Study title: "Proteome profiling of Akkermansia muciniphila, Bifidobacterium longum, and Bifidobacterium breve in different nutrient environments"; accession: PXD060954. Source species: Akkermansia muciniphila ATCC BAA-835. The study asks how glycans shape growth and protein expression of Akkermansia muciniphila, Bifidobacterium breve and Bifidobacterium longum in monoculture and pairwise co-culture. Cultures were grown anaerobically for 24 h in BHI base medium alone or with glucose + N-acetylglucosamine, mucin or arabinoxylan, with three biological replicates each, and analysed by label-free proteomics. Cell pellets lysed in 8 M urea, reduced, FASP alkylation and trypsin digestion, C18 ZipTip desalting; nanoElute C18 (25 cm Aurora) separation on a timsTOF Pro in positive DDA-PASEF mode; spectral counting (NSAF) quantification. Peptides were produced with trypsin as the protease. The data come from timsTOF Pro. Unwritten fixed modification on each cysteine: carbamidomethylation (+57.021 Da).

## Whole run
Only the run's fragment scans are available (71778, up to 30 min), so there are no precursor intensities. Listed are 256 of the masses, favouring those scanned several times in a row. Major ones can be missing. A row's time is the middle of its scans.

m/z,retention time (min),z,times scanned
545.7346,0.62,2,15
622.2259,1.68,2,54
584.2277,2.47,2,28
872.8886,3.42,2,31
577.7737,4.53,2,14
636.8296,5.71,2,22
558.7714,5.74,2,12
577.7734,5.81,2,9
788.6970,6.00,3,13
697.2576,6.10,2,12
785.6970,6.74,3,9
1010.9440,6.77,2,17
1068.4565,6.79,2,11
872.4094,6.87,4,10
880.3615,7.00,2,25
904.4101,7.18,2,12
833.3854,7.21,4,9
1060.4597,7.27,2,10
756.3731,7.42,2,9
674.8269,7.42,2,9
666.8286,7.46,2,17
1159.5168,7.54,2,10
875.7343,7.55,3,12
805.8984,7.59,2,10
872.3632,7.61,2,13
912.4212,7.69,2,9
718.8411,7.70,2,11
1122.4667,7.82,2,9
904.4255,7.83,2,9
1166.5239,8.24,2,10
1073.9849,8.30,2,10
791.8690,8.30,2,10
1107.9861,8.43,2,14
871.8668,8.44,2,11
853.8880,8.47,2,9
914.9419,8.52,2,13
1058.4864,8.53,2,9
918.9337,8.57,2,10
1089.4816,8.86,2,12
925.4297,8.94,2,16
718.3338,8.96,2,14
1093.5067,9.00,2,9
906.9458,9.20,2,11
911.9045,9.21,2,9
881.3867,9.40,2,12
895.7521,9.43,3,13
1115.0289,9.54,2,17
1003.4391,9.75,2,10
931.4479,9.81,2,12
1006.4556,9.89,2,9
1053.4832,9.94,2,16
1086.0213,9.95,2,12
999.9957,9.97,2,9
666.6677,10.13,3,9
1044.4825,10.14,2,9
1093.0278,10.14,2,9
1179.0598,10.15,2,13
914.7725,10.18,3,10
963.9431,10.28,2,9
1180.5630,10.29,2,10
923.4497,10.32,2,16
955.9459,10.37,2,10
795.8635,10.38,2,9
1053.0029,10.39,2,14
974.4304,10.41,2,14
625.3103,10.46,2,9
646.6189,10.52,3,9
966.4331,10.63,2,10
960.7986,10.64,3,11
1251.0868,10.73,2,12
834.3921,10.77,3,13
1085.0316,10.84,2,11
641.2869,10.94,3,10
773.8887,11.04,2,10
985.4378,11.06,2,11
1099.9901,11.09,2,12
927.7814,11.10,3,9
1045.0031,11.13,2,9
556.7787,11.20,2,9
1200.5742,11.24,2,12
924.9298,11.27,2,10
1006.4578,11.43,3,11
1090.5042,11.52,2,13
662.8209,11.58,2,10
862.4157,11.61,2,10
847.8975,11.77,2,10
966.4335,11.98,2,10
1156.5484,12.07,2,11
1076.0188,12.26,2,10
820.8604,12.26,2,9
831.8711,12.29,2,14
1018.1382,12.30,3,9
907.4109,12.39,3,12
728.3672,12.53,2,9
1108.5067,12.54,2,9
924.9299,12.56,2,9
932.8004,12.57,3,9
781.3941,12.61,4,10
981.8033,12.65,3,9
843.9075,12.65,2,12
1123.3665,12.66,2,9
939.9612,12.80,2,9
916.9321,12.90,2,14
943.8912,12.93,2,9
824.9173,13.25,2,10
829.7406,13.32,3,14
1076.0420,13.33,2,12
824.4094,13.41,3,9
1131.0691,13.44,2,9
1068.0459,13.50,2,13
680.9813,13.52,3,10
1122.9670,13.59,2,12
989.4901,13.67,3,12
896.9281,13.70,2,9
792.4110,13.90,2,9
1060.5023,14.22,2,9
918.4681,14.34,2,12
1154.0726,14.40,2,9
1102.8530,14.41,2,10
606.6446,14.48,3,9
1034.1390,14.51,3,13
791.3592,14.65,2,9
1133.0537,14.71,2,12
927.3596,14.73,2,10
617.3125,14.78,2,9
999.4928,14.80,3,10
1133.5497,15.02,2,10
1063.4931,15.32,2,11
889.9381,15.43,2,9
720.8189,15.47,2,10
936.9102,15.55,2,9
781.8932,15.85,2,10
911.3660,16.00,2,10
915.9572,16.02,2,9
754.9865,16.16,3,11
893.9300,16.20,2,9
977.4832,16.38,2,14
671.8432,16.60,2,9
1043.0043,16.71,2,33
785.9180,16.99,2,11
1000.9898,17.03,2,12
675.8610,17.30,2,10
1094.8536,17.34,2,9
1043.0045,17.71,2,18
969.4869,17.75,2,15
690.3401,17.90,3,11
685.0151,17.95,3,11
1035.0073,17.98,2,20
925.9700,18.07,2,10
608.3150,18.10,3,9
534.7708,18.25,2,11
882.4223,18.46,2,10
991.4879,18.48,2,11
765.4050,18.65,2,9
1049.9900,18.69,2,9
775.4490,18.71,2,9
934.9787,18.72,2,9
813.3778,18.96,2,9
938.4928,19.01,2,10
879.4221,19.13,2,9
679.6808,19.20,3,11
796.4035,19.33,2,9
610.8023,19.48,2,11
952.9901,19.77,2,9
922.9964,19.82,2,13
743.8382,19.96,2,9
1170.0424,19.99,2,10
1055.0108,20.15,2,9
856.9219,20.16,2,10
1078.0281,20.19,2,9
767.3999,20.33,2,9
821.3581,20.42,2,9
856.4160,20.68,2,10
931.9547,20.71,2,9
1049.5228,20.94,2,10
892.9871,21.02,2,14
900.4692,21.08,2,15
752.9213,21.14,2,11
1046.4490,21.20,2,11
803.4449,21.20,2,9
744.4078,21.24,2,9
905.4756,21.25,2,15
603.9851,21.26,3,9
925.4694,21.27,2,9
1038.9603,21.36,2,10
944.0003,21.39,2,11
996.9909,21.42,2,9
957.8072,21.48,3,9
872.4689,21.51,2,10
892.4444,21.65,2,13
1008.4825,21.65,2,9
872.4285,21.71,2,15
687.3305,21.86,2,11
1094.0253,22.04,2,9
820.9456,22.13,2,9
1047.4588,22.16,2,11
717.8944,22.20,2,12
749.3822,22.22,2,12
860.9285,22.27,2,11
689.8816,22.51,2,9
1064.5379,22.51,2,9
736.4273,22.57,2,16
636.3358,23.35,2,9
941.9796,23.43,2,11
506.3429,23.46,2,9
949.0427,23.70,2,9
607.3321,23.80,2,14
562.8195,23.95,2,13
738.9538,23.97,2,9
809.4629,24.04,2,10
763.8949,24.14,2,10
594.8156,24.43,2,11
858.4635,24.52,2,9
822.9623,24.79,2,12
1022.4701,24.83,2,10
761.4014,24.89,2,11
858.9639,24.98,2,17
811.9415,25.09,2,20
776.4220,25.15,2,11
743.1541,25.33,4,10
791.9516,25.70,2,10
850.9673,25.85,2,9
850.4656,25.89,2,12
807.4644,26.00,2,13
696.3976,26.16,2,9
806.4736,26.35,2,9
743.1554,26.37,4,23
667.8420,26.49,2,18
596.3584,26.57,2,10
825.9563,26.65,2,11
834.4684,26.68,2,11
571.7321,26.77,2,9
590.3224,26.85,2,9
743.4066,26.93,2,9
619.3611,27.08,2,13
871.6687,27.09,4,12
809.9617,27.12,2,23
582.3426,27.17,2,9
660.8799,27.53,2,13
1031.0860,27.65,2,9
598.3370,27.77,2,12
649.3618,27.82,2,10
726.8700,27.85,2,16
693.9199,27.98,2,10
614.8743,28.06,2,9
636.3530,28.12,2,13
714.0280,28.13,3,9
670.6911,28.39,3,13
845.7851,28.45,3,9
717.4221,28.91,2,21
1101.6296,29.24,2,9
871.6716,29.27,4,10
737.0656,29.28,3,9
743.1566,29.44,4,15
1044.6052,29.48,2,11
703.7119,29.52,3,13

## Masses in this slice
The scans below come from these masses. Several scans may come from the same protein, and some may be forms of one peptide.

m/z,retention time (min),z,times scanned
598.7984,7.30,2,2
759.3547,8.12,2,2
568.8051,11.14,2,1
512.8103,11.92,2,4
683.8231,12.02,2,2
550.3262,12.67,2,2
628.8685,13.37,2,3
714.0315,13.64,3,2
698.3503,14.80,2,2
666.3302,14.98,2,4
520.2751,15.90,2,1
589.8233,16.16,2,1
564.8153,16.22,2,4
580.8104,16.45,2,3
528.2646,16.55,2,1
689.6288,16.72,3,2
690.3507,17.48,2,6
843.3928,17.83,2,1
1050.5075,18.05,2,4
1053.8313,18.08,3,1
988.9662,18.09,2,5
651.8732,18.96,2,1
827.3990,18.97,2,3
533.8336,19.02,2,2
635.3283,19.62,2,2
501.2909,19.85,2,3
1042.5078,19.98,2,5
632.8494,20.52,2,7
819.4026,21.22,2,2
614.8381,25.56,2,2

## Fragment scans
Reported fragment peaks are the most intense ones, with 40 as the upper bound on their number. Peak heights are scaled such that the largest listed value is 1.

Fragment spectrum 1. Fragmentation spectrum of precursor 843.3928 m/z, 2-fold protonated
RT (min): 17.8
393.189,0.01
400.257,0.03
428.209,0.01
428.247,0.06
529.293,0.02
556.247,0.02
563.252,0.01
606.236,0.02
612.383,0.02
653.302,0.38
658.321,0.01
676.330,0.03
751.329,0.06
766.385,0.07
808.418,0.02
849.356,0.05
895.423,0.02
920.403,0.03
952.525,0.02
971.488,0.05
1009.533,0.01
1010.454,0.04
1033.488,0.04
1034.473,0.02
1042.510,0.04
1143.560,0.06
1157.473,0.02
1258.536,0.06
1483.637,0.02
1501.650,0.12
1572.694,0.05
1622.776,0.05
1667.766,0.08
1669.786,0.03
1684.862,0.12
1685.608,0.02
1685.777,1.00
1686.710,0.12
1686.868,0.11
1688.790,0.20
Marked peaks: 393.19 y2 | 556.25 y3 | 653.30 y4 | 766.39 y5 | 895.42 y6 | 1010.45 y7 | 1157.47 y8 | 1258.54 y9 | 1501.65 y12 | 751.33 y12^2 | 1572.69 y13 | 428.25 b5 | 529.29 b6 | 676.33 b7 | 920.40 b9 | 1033.49 b10 | 1483.64 y12-H2O | 658.32 b7-H2O | 400.26 a5 | 1685.78 precursor
Peptide: LASGVTM(+15.99)DELPYW(+31.99)R
Confidence: 85%
Competing matches: n/a

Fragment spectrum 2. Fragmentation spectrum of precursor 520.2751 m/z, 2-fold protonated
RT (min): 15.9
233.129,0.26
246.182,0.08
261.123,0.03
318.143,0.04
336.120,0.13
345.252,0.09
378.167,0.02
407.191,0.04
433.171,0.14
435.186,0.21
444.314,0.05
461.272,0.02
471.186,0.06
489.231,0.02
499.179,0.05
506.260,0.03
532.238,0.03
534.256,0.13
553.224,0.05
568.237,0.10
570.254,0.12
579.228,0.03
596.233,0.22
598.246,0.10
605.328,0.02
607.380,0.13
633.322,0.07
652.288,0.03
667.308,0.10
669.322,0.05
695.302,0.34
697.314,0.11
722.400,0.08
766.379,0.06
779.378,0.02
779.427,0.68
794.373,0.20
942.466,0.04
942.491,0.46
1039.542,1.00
Marked peaks: 246.18 y2 | 345.25 y3 | 444.31 y4 | 607.38 y5 | 722.40 y6 | 779.43 y7 | 942.49 y8 | 261.12 b2 | 318.14 b3 | 433.17 b4 | 596.23 b5 | 695.30 b6 | 794.37 b7 | 233.13 a2 | 568.24 a5 | 667.31 a6 | 766.38 a7 | 1039.54 precursor | 336.12 int YGD | 378.17 int DYV | 435.19 int GDYV | 461.27 int YVVV | 499.18 int YGDY
Peptide: PYGDYVVVK
Confidence: 99%
Competing matches: n/a

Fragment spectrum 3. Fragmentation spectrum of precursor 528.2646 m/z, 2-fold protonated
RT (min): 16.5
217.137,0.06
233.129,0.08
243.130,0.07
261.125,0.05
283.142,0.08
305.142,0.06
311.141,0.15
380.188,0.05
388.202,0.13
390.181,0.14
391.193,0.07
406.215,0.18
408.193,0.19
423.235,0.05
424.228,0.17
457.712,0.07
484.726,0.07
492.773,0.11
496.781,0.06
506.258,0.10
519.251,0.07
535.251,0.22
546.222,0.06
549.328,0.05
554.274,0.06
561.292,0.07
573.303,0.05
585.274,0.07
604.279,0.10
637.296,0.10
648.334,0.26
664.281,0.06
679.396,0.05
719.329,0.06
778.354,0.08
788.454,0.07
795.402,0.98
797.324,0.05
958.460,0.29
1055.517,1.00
Marked peaks: 406.22 y3 | 535.25 y4 | 648.33 y5 | 795.40 y6 | 958.46 y7 | 261.13 b2 | 408.19 b3 | 390.18 b3-H2O | 233.13 a2 | 380.19 a3 | 519.25 precursor-H2O^2 | 1055.52 precursor
Peptide: PYFIEQMK
Confidence: 99%
Competing matches: n/a

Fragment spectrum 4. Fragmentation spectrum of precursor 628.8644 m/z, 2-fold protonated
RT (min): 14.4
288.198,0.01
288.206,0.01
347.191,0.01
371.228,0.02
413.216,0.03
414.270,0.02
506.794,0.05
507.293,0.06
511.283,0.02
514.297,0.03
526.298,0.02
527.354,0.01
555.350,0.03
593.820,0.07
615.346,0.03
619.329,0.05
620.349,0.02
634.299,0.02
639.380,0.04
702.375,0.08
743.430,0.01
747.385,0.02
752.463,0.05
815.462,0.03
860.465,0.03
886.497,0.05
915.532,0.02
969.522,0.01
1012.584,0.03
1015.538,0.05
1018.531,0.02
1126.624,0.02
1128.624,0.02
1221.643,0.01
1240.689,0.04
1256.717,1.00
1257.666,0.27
Marked peaks: 288.21 y2 | 514.30 y4 | 615.35 y5 | 702.38 y6 | 815.46 y7 | 886.50 y8 | 1015.54 y9 | 1128.62 y10 | 371.23 b3 | 555.35 b5 | 743.43 b7 | 969.52 b9 | 527.35 a5 | 620.35 precursor-NH3^2 | 1256.72 precursor
Peptide: KLEALSTPELR
Confidence: 99%
Competing matches: n/a
Likely interfering peptide: APAGTLLESAAEK, charge 2, m/z 629.34; its peaks: 347.19 y3 | 511.28 b6 | 634.30 y6 | 747.39 y7 | 860.47 y8

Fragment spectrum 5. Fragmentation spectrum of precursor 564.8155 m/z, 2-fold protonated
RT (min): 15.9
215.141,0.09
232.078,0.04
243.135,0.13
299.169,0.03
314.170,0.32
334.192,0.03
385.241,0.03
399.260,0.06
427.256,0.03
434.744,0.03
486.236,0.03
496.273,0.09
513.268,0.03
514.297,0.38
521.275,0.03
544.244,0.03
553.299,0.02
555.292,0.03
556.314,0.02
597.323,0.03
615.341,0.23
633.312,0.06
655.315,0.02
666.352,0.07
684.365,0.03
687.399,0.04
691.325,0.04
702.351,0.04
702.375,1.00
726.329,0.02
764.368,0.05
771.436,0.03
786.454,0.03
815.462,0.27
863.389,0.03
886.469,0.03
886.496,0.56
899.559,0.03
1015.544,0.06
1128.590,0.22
Against scan 4, this peptide measures about 128.10 Da lighter. Shared peaks include that scan's y6, y7, y8 and y9. Moved by the same mass: that scan's b3 to 243.14 (b2 here), b5 to 427.26 (b4 here), b7 to 615.34 (b6 here).
Marked peaks: 702.38 y6 | 815.46 y7 | 886.50 y8 | 1015.54 y9 | 243.14 b2 | 314.17 b3 | 427.26 b4 | 514.30 b5 | 615.34 b6 | 299.17 y5-H2O^2 | 684.37 y6-H2O | 434.74 y8-H2O^2 | 496.27 b5-H2O | 597.32 b6-H2O | 215.14 a2 | 399.26 a4 | 556.31 precursor-NH3^2
Peptide: LEALSTPELR
Confidence: 99%
Competing matches: n/a

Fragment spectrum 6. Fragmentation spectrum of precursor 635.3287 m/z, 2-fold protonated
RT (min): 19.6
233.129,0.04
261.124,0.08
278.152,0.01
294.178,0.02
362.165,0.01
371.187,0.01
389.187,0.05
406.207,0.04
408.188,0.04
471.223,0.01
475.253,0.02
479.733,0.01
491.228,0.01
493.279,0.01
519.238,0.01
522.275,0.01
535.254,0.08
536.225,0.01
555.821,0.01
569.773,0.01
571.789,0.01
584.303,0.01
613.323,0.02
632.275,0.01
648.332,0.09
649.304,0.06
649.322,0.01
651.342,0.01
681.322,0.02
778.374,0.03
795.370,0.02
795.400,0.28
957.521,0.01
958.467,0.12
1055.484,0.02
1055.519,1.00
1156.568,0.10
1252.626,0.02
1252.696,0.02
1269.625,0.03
Relative to scan 3, the neutral mass is about 214.13 Da heavier. Shared peaks include that scan's y3, y4, y5, y6 and y7. Shifted by that mass: that scan's b2 to 475.25 (b4 here).
Marked peaks: 278.15 y2 | 406.21 y3 | 535.25 y4 | 648.33 y5 | 795.40 y6 | 958.47 y7 | 479.73 y7^2 | 1055.52 y8 | 1156.57 y9 | 475.25 b4 | 261.12 y2-NH3 | 389.19 y3-NH3 | 778.37 y6-NH3 | 471.22 y7-NH3^2 | 569.77 y9-H2O^2 | 294.18 b3-H2O | 408.19 int PYF
Peptide: ITPYFIEQMK
Confidence: 99%
Competing matches: n/a

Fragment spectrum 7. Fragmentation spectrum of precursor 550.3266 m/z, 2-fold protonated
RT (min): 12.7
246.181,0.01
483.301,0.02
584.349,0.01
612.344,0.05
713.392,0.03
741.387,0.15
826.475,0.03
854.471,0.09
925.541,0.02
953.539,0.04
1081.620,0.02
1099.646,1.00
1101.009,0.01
Marked peaks: 246.18 y2 | 483.30 b5 | 612.34 b6 | 741.39 b7 | 854.47 b8 | 953.54 b9 | 925.54 y9-H2O | 584.35 a6 | 713.39 a7 | 826.48 a8 | 1099.65 precursor
Peptide: RGVAVEEIVK
Confidence: 99%
Competing matches: n/a

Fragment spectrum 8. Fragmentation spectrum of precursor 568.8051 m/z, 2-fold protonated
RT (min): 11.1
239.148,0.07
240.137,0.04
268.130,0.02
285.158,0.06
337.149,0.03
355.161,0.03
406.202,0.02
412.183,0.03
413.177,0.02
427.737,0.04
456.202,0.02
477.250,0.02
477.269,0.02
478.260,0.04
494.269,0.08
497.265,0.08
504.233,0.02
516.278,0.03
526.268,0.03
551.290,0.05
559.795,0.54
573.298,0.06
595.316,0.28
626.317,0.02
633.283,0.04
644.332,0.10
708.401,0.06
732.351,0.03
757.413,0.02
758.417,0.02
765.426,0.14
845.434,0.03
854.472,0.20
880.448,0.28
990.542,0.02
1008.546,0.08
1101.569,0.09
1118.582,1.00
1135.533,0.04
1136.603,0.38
Marked peaks: 494.27 y4 | 595.32 y5 | 708.40 y6 | 765.43 y7 | 880.45 y8 | 1008.55 y9 | 406.20 y3-NH3 | 477.25 y4-NH3 | 990.54 y9-H2O | 239.15 b2-H2O | 240.14 b2-NH3 | 355.16 b3-NH3 | 412.18 b4-NH3 | 626.32 b6-NH3 | 559.80 precursor-H2O^2 | 1136.60 precursor
Peptide: QKDGITATFR
Confidence: 99%
Competing matches: n/a

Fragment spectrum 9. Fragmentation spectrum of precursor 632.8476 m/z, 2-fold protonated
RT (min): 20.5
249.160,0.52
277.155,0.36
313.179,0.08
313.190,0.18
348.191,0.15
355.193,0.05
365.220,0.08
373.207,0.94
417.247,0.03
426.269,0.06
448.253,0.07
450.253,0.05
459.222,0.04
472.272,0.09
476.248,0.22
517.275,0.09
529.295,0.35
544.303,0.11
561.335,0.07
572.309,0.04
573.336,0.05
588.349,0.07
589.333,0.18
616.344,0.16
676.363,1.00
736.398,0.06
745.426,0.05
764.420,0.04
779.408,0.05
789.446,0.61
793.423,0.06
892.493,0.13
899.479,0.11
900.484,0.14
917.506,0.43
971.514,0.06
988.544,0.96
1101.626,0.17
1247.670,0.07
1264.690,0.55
Marked peaks: 373.21 y3 | 472.27 y4 | 529.30 y5 | 676.36 y6 | 789.45 y7 | 917.51 y8 | 988.54 y9 | 1101.63 y10 | 277.16 b2 | 348.19 b3 | 476.25 b4 | 589.33 b5 | 736.40 b6 | 793.42 b7 | 892.49 b8 | 355.19 y3-H2O | 900.48 y8-NH3 | 450.25 y8-H2O^2 | 971.51 y9-NH3 | 459.22 b4-NH3 | 572.31 b5-NH3 | 249.16 a2 | 448.25 a4 | 561.34 a5 | 1264.69 precursor | 417.25 int IFGV | 426.27 int LAQI
Peptide: YLAQIFGVPEK
Confidence: 99%
Competing matches: n/a

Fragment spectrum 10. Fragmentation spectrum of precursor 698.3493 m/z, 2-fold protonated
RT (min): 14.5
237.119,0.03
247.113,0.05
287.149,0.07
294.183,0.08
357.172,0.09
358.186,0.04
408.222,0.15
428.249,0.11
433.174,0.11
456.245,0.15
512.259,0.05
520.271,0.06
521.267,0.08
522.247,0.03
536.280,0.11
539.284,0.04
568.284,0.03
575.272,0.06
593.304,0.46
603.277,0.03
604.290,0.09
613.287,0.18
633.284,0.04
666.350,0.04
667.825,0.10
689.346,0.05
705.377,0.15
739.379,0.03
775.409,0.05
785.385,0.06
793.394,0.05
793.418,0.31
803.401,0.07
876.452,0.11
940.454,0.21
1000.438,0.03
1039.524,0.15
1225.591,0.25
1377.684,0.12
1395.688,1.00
Marked peaks: 294.18 y2 | 408.22 y3 | 536.28 y4 | 593.30 y5 | 793.42 y7 | 940.45 y8 | 1039.52 y9 | 520.27 y9^2 | 1225.59 y11 | 613.29 y11^2 | 357.17 b4 | 456.25 b5 | 603.28 b6 | 803.40 b8 | 775.41 y7-H2O | 876.45 y8-CH4SO | 604.29 y11-H2O^2 | 539.28 b6-CH4SO | 785.39 b8-H2O | 428.25 a5 | 666.35 precursor-CH4SO^2 | 689.35 precursor-H2O^2 | 1395.69 precursor | 247.11 int VM(+15.99) | 433.17 int GEVM(+15.99)
Peptide: AVGEVM(+15.99)SIGQNFK
Confidence: 99%
Competing matches: n/a

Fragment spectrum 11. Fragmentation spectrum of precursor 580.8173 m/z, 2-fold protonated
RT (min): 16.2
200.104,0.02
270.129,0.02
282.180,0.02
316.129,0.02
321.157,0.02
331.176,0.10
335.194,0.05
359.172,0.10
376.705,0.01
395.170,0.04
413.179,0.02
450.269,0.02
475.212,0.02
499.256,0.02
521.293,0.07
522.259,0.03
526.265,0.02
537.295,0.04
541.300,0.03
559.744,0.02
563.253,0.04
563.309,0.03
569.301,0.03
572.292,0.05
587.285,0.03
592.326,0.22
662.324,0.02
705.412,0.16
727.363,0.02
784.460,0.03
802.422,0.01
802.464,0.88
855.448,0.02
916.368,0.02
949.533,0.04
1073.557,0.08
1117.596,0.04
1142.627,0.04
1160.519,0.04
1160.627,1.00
Marked peaks: 335.19 y3 | 521.29 y5 | 592.33 y6 | 705.41 y7 | 802.46 y8 | 949.53 y9 | 359.17 b4 | 569.30 b6 | 727.36 b8 | 784.46 y8-H2O | 331.18 a4 | 1160.63 precursor | 282.18 int PIA
Peptide: AT(-18.01)GFPIASVSTK
Confidence: 85%
Competing matches: n/a

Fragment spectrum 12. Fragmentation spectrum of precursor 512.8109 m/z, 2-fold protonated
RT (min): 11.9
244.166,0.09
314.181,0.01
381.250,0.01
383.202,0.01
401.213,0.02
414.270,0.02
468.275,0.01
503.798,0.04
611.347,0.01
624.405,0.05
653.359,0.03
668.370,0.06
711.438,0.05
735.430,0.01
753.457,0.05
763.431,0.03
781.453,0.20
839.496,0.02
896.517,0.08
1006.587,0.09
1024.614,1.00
Marked peaks: 244.17 y2 | 414.27 y4 | 624.41 y6 | 711.44 y7 | 839.50 y8 | 896.52 y9 | 314.18 b3 | 401.21 b4 | 611.35 b6 | 668.37 b7 | 781.45 b8 | 383.20 b4-H2O | 753.46 a8 | 1024.61 precursor | 381.25 int PLGL
Peptide: KGQSPLGLPK
Confidence: 99%
Competing matches: n/a

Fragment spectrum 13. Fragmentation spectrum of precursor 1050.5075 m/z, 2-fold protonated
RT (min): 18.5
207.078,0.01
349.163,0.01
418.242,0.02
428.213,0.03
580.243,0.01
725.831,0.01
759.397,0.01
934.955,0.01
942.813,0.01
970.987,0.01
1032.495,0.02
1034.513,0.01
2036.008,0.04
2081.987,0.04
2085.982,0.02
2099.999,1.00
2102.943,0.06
Marked peaks: 759.40 y6 | 580.24 b5 | 2100.00 precursor
Peptide: PAYTM(+15.99)GGTGGGIVYNVEELR
Confidence: 55%
Competing matches: n/a

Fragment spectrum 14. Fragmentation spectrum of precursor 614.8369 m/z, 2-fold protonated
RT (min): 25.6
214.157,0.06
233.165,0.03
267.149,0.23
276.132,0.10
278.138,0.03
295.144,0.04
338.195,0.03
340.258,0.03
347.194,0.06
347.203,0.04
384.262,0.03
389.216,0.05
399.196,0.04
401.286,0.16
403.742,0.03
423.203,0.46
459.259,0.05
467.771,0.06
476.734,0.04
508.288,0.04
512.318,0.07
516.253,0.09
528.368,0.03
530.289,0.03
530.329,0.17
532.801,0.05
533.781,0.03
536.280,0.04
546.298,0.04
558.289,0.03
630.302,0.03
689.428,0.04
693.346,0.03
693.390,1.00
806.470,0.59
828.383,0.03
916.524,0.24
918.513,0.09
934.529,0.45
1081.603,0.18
Marked peaks: 401.29 y3 | 530.33 y4 | 693.39 y5 | 347.20 y5^2 | 806.47 y6 | 403.74 y6^2 | 934.53 y7 | 467.77 y7^2 | 1081.60 y8 | 295.14 b2 | 423.20 b3 | 536.28 b4 | 828.38 b6 | 384.26 y3-NH3 | 512.32 y4-H2O | 338.20 y5-H2O^2 | 916.52 y7-H2O | 459.26 y7-NH3^2 | 267.15 a2 | 508.29 a4 | 276.13 int FQ | 389.22 int FQI
Peptide: FFQIYELLR
Confidence: 99%
Competing matches: n/a

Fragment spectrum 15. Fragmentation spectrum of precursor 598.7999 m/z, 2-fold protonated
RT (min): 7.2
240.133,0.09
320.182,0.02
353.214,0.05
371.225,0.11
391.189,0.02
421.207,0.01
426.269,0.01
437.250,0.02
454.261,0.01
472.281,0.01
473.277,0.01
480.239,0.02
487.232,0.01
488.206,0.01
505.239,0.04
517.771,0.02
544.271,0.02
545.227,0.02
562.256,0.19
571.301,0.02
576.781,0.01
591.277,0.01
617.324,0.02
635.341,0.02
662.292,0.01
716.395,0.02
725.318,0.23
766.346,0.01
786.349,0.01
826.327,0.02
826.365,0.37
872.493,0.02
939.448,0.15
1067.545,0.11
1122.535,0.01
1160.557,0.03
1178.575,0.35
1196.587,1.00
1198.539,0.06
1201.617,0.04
Marked peaks: 391.19 y3 | 505.24 y4 | 562.26 y5 | 725.32 y6 | 826.37 y7 | 939.45 y8 | 1067.55 y9 | 371.23 b3 | 472.28 b4 | 635.34 b5 | 487.23 y4-H2O | 488.21 y4-NH3 | 545.23 y5-NH3 | 240.13 b2-H2O | 353.21 b3-H2O | 454.26 b4-H2O | 617.32 b5-H2O | 1196.59 precursor
Peptide: EKITYGNSER
Confidence: 99%
Competing matches: n/a

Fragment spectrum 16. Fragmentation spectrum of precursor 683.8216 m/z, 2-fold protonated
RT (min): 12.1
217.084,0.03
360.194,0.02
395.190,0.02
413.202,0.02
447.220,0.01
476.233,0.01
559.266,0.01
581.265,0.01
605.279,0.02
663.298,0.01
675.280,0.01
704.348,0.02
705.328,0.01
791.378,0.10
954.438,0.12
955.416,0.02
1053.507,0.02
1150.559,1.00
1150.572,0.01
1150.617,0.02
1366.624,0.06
Marked peaks: 476.23 y4 | 605.28 y5 | 704.35 y6 | 791.38 y7 | 954.44 y8 | 1053.51 y9 | 1150.56 y10 | 217.08 b2 | 413.20 b4 | 663.30 b6 | 395.19 b4-H2O | 360.19 int PVY | 447.22 int PVYS
Peptide: SEPVYSVEEAEK
Confidence: 99%
Competing matches: n/a

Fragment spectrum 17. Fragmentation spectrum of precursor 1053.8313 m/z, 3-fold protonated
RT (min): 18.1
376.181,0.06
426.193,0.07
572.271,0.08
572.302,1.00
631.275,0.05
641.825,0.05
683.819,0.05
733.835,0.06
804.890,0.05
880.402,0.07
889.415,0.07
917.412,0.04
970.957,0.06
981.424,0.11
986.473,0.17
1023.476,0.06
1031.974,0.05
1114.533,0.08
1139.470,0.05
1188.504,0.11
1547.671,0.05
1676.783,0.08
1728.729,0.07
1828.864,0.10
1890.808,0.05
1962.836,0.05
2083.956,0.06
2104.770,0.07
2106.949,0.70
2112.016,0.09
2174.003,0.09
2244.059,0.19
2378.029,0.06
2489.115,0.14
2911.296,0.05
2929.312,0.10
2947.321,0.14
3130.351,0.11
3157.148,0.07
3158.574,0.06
Marked peaks: 376.18 y3 | 572.30 y5 | 986.47 y9 | 1114.53 y11 | 2947.32 y27 | 1023.48 b18^2 | 2174.00 b20 | 2489.12 b23 | 2929.31 y27-H2O | 1676.78 b15-H2O | 889.42 b16-H2O^2 | 970.96 b17-H2O^2
Peptide: IVPVSGVEHAEYYYSTYSGAADEVPVNDK
Confidence: 60%
Competing matches: n/a

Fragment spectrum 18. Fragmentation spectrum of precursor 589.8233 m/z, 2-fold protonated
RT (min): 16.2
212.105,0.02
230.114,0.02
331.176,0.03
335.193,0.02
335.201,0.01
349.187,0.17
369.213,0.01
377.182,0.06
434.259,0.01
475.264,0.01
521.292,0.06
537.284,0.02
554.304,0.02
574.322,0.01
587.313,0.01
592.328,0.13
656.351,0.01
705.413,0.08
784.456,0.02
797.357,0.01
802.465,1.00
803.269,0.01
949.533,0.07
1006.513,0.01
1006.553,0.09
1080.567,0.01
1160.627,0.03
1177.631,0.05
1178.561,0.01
Relative to scan 11, the neutral mass is about 18.01 Da heavier. Recurring here: scan 11's y3, y5, y6, y7, y8 and y9. Shifted by that mass: scan 11's b4 to 377.18, b6 to 587.31.
Marked peaks: 335.19 y3 | 434.26 y4 | 521.29 y5 | 592.33 y6 | 705.41 y7 | 802.47 y8 | 949.53 y9 | 1006.55 y10 | 554.30 y11^2 | 230.11 b3 | 377.18 b4 | 587.31 b6 | 574.32 y6-H2O | 784.46 y8-H2O | 212.11 b3-H2O | 349.19 a4 | 369.21 int PIAS
Peptide: ATGFPIASVSTK
Confidence: 99%
Competing matches: n/a

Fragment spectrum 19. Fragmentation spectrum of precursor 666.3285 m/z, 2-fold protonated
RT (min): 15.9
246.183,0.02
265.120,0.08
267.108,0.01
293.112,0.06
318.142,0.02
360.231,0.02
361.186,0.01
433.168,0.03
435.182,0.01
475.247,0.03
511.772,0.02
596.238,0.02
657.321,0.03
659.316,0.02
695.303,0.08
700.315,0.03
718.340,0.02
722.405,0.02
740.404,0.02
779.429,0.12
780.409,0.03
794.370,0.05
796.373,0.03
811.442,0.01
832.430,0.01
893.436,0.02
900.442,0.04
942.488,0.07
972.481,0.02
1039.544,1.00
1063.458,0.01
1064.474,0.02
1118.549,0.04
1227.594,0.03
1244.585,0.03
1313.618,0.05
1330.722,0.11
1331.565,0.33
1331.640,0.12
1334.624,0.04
Relative to scan 2, this peptide measures about 292.11 Da heavier. Recurring here: that scan's y2, y6, y7 and y8.
Marked peaks: 246.18 y2 | 722.41 y6 | 779.43 y7 | 942.49 y8 | 1039.54 y9 | 293.11 b2 | 265.12 a2 | 657.32 precursor-H2O^2 | 1331.64 precursor | 318.14 int PYG | 433.17 int PYGD | 435.18 int GDYV | 695.30 int PYGDYV
Peptide: YEPYGDYVVVK
Confidence: 99%
Competing matches: n/a

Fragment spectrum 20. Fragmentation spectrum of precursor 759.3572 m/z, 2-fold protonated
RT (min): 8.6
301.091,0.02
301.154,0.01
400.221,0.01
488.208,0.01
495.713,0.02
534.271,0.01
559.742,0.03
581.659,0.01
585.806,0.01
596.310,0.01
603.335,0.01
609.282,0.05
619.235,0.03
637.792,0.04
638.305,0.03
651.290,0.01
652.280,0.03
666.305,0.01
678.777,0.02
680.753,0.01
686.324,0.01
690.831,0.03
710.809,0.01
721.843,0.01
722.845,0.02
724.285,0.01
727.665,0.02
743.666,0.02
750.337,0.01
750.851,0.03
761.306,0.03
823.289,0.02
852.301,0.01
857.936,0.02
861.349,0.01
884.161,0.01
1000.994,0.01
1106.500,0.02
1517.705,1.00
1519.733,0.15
Marked peaks: none made
Peptide: none found

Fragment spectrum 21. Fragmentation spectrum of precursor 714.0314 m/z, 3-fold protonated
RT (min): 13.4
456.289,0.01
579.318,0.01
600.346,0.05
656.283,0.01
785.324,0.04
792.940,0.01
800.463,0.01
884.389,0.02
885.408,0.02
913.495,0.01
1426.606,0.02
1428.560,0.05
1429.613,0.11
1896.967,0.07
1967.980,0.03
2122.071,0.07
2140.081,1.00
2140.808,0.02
Marked peaks: none made
Peptide: no peptide assigned

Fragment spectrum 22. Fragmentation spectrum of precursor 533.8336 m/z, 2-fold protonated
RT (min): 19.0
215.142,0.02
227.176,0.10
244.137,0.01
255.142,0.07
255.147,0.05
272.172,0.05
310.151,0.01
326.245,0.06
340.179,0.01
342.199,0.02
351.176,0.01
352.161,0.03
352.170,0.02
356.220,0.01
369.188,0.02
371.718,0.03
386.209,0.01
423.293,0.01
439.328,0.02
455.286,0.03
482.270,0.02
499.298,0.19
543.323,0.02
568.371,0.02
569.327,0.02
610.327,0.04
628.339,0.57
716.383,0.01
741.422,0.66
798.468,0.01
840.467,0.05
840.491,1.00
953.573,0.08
Marked peaks: 272.17 y2 | 386.21 y3 | 499.30 y4 | 628.34 y5 | 741.42 y6 | 840.49 y7 | 953.57 y8 | 227.18 b2 | 326.25 b3 | 439.33 b4 | 568.37 b5 | 255.15 y2-NH3 | 369.19 y3-NH3 | 482.27 y4-NH3 | 610.33 y5-H2O | 356.22 int IEI | 455.29 int IVIE
Peptide: IIVIEINPR
Confidence: 99%
Competing matches: n/a

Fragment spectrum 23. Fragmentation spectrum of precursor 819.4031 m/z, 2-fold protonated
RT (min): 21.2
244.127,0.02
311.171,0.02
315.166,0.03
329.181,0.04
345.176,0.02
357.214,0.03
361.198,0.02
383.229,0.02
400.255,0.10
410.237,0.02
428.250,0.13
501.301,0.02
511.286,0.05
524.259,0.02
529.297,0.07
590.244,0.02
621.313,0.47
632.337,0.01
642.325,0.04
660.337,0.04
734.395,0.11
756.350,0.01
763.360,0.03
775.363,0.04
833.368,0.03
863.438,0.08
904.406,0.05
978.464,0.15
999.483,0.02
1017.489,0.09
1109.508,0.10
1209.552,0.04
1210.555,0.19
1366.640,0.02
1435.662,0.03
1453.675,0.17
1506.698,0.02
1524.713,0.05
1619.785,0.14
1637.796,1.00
Relative to scan 1, this peptide measures about 47.98 Da lighter. Recurring here: scan 1's b5 and b6. Moved by the same mass: scan 1's y8 to 1109.51, y9 to 1210.56, y12 to 1453.68, y13 to 1524.71.
Marked peaks: 361.20 y2 | 524.26 y3 | 621.31 y4 | 734.40 y5 | 863.44 y6 | 978.46 y7 | 1109.51 y8 | 1210.56 y9 | 1366.64 y11 | 1453.68 y12 | 1524.71 y13 | 329.18 b4 | 428.25 b5 | 529.30 b6 | 660.34 b7 | 775.36 b8 | 904.41 b9 | 1017.49 b10 | 1435.66 y12-H2O | 1506.70 y13-H2O | 311.17 b4-H2O | 410.24 b5-H2O | 511.29 b6-H2O | 642.33 b7-H2O | 999.48 b10-H2O | 400.26 a5 | 501.30 a6 | 632.34 a7 | 1637.80 precursor | 244.13 int SGV | 315.17 int ASGV | 345.18 int SGVT
Peptide: LASGVTMDELPYWR
Confidence: 99%
Competing matches: n/a

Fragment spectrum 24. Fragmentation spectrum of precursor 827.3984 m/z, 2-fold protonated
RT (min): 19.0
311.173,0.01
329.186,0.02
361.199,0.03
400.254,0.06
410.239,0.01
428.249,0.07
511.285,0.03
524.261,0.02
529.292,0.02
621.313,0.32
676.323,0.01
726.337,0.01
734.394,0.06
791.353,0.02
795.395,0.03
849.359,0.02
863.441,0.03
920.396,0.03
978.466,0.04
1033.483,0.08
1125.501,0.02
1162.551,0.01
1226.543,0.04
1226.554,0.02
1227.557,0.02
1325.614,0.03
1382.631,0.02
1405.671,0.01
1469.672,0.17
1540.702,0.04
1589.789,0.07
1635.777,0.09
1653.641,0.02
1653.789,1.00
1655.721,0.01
Relative to scan 23, this peptide measures about 15.99 Da heavier. The peaks in common include scan 23's b5, b6, y2, y3, y4, y5, y6 and y7. Moved by the same mass: that scan's b7 to 676.32, b8 to 791.35, b9 to 920.40, b10 to 1033.48, y8 to 1125.50.
Marked peaks: 361.20 y2 | 524.26 y3 | 621.31 y4 | 734.39 y5 | 863.44 y6 | 978.47 y7 | 1125.50 y8 | 1226.55 y9 | 1325.61 y10 | 1382.63 y11 | 1469.67 y12 | 1540.70 y13 | 329.19 b4 | 428.25 b5 | 529.29 b6 | 676.32 b7 | 791.35 b8 | 920.40 b9 | 1033.48 b10 | 1162.55 y9-CH4SO | 1405.67 y12-CH4SO | 726.34 y12-H2O^2 | 311.17 b4-H2O | 410.24 b5-H2O | 511.29 b6-H2O | 400.25 a5 | 795.40 precursor-CH4SO^2 | 1653.79 precursor | 1227.56 y9 13C
Peptide: LASGVTM(+15.99)DELPYWR
Confidence: 99%
Competing matches: n/a

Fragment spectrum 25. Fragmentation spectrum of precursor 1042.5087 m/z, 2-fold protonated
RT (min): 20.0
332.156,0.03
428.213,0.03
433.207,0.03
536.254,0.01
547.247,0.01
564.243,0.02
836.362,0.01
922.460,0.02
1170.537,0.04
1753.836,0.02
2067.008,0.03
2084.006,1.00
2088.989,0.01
Marked peaks: 922.46 y7 | 332.16 b3 | 433.21 b4 | 564.24 b5 | 836.36 b9 | 536.25 a5 | 2084.01 precursor
Peptide: PAYTMGGTGGGIVYNVEELR
Confidence: 90%
Competing matches: n/a

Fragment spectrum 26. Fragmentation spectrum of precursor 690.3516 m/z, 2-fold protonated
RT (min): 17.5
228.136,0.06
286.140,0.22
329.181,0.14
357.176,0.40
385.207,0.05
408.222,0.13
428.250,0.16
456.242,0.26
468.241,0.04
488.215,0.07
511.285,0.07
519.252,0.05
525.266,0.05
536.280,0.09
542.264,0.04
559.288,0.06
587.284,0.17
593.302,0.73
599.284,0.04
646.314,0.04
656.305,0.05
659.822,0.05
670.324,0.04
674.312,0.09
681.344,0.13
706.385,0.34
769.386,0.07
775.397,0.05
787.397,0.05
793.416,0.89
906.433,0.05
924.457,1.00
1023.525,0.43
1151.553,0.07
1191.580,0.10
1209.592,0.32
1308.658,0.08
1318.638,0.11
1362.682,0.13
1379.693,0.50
Compared with scan 10, the neutral mass is about 16.00 Da lighter. Recurring here: that scan's b4, b5, y3, y4, y5 and y7. Shifted by that mass: scan 10's b6 to 587.28, b8 to 787.40, y8 to 924.46, y9 to 1023.53, y11 to 1209.59.
Marked peaks: 408.22 y3 | 536.28 y4 | 593.30 y5 | 706.39 y6 | 793.42 y7 | 924.46 y8 | 1023.53 y9 | 1209.59 y11 | 1308.66 y12 | 228.14 b3 | 357.18 b4 | 456.24 b5 | 587.28 b6 | 674.31 b7 | 787.40 b8 | 519.25 y4-NH3 | 1191.58 y11-H2O | 646.31 y12-NH3^2 | 656.31 b7-H2O | 769.39 b8-H2O | 329.18 a4 | 428.25 a5 | 559.29 a6 | 681.34 precursor-H2O^2 | 1379.69 precursor | 286.14 int VGE | 385.21 int VGEV
Peptide: AVGEVMSIGQNFK
Confidence: 99%
Competing matches: n/a

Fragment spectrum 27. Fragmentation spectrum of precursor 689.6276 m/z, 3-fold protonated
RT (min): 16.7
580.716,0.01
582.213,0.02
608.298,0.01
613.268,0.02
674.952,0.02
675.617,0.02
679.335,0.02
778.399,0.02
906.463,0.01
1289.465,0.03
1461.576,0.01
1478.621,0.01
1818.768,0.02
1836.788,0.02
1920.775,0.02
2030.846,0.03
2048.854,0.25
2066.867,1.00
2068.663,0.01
Marked peaks: none made
Peptide: no peptide assigned

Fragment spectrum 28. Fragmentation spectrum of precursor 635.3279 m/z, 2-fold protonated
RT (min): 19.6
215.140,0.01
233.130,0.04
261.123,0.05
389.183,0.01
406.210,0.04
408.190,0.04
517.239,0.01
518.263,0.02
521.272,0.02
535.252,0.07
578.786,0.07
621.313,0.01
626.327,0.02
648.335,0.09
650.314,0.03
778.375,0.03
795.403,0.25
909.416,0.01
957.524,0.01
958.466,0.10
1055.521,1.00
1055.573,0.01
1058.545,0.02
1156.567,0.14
Same precursor as scan 6 and at about the same time. Recurring here: scan 6's y3, y4, y5, y6, y7, y8 and y9.
Marked peaks: 406.21 y3 | 535.25 y4 | 648.34 y5 | 795.40 y6 | 958.47 y7 | 1055.52 y8 | 1156.57 y9 | 578.79 y9^2 | 215.14 b2 | 261.12 y2-NH3 | 389.18 y3-NH3 | 517.24 y4-H2O | 778.38 y6-NH3 | 626.33 precursor-H2O^2 | 408.19 int PYF | 518.26 int FIEQ | 521.27 int PYFI | 650.31 int PYFIE
Peptide: ITPYFIEQMK
Confidence: 99%
Competing matches: n/a

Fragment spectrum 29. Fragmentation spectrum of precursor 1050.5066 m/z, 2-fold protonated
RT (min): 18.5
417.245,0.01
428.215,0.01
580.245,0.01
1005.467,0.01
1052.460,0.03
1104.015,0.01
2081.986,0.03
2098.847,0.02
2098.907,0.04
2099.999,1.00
Marked peaks: 417.25 y3 | 580.25 b5 | 2100.00 precursor
Peptide: PAYTM(+15.99)GGTGGGIVYNVEELR
Confidence: 55%
Competing matches: n/a

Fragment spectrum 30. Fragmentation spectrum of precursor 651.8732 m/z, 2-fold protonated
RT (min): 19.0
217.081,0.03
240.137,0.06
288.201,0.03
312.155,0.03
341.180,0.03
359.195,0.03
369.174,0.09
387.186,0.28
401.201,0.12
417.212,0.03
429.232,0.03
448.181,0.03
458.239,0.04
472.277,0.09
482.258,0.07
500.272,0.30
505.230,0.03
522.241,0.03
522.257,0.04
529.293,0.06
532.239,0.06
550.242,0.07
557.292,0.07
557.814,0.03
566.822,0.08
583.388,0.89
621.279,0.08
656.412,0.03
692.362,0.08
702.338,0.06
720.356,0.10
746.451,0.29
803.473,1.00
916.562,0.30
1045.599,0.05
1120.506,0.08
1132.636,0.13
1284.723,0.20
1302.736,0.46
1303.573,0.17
Marked peaks: 288.20 y2 | 583.39 y5 | 746.45 y6 | 803.47 y7 | 916.56 y8 | 1045.60 y9 | 1132.64 y10 | 566.82 y10^2 | 387.19 b4 | 500.27 b5 | 557.29 b6 | 720.36 b7 | 557.81 y10-H2O^2 | 240.14 b3-H2O | 369.17 b4-H2O | 482.26 b5-H2O | 702.34 b7-H2O | 472.28 a5 | 529.29 a6 | 692.36 a7 | 1302.74 precursor | 217.08 int SE | 401.20 int ASEL | 417.21 int GYPV
Peptide: VASELGYPVVLR
Confidence: 99%
Competing matches: n/a

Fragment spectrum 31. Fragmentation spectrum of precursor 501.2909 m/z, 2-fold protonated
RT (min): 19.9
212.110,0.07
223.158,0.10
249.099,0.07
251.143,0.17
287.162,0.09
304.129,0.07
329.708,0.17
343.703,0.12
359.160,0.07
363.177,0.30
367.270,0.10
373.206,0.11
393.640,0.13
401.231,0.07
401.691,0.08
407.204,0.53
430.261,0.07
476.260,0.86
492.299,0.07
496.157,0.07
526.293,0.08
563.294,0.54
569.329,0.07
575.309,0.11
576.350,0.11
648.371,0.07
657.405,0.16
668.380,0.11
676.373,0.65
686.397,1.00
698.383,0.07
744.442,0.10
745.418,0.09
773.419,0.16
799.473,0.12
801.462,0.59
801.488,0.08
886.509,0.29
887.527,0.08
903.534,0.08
Marked peaks: none made
Peptide: not identified

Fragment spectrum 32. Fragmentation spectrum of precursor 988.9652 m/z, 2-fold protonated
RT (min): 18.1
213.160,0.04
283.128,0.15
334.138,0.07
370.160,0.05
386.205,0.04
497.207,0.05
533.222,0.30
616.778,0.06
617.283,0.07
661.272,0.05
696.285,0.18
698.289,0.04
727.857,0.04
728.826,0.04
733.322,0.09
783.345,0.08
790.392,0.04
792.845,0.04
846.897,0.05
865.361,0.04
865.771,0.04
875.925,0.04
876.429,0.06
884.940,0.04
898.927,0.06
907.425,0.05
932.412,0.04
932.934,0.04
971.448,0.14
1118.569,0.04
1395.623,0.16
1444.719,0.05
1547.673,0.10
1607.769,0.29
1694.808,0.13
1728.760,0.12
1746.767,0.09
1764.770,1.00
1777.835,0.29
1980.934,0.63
Marked peaks: 283.13 y2 | 370.16 y3 | 533.22 y4 | 696.29 y5 | 1764.77 y15 | 213.16 b2 | 1607.77 b14 | 1694.81 b15 | 1746.77 y15-H2O | 1777.84 b16-H2O
Peptide: IVPVSGVEHAEYYYSTY
Confidence: 90%
Competing matches: n/a

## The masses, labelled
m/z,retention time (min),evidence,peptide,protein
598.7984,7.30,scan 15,EKITYGNSER,carB
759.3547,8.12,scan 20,unassigned,-
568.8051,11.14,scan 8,QKDGITATFR,carB
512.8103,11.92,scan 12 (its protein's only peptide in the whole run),KGQSPLGLPK,Small basic protein (B2UMD7) (rests on one peptide)
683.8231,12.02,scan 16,SEPVYSVEEAEK,carB
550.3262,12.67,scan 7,RGVAVEEIVK,carB
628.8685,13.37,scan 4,KLEALSTPELR,carB
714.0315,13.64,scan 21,unassigned,-
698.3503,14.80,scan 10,AVGEVM(+15.99)SIGQNFK,carB
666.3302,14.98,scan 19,YEPYGDYVVVK,carB
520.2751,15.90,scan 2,PYGDYVVVK,carB
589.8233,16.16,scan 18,ATGFPIASVSTK,carB
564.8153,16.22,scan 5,LEALSTPELR,carB
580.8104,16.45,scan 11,AT(-18.01)GFPIASVSTK,carB
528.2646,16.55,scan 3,PYFIEQMK,carB
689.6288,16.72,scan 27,unassigned,-
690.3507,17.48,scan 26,AVGEVMSIGQNFK,carB
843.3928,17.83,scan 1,LASGVTM(+15.99)DELPYW(+31.99)R,carB
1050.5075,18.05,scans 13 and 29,PAYTM(+15.99)GGTGGGIVYNVEELR (uncertain),"carB, if the peptide is right"
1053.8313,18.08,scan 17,IVPVSGVEHAEYYYSTYSGAADEVPVNDK (uncertain),"carB, if the peptide is right"
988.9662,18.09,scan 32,IVPVSGVEHAEYYYSTY,carB
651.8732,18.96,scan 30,VASELGYPVVLR,carB
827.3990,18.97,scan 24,LASGVTM(+15.99)DELPYWR,carB
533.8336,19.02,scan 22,IIVIEINPR,carB
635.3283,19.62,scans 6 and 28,ITPYFIEQMK,carB
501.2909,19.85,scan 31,unassigned,-
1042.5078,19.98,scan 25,PAYTMGGTGGGIVYNVEELR,carB
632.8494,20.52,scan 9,YLAQIFGVPEK,carB
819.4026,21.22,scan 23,LASGVTMDELPYWR,carB
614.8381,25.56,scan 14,FFQIYELLR,carB

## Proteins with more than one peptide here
- Scans 1, 2, 3, 4, 5, 6, 7, 8, 9, 10, 11, 14, 15, 16, 18, 19, 22, 23, 24, 25, 26, 28, 30 and 32: 19 peptides of Carbamoyl phosphate synthase large chain (carB, B2UPH5). These scans cover residues 146-189, 294-302, 313-338, 345-355, 377-389, 411-450, 454-463, 497-507 and 514-540 of its 1064 residues. Scans 13, 17 and 29 may belong here too.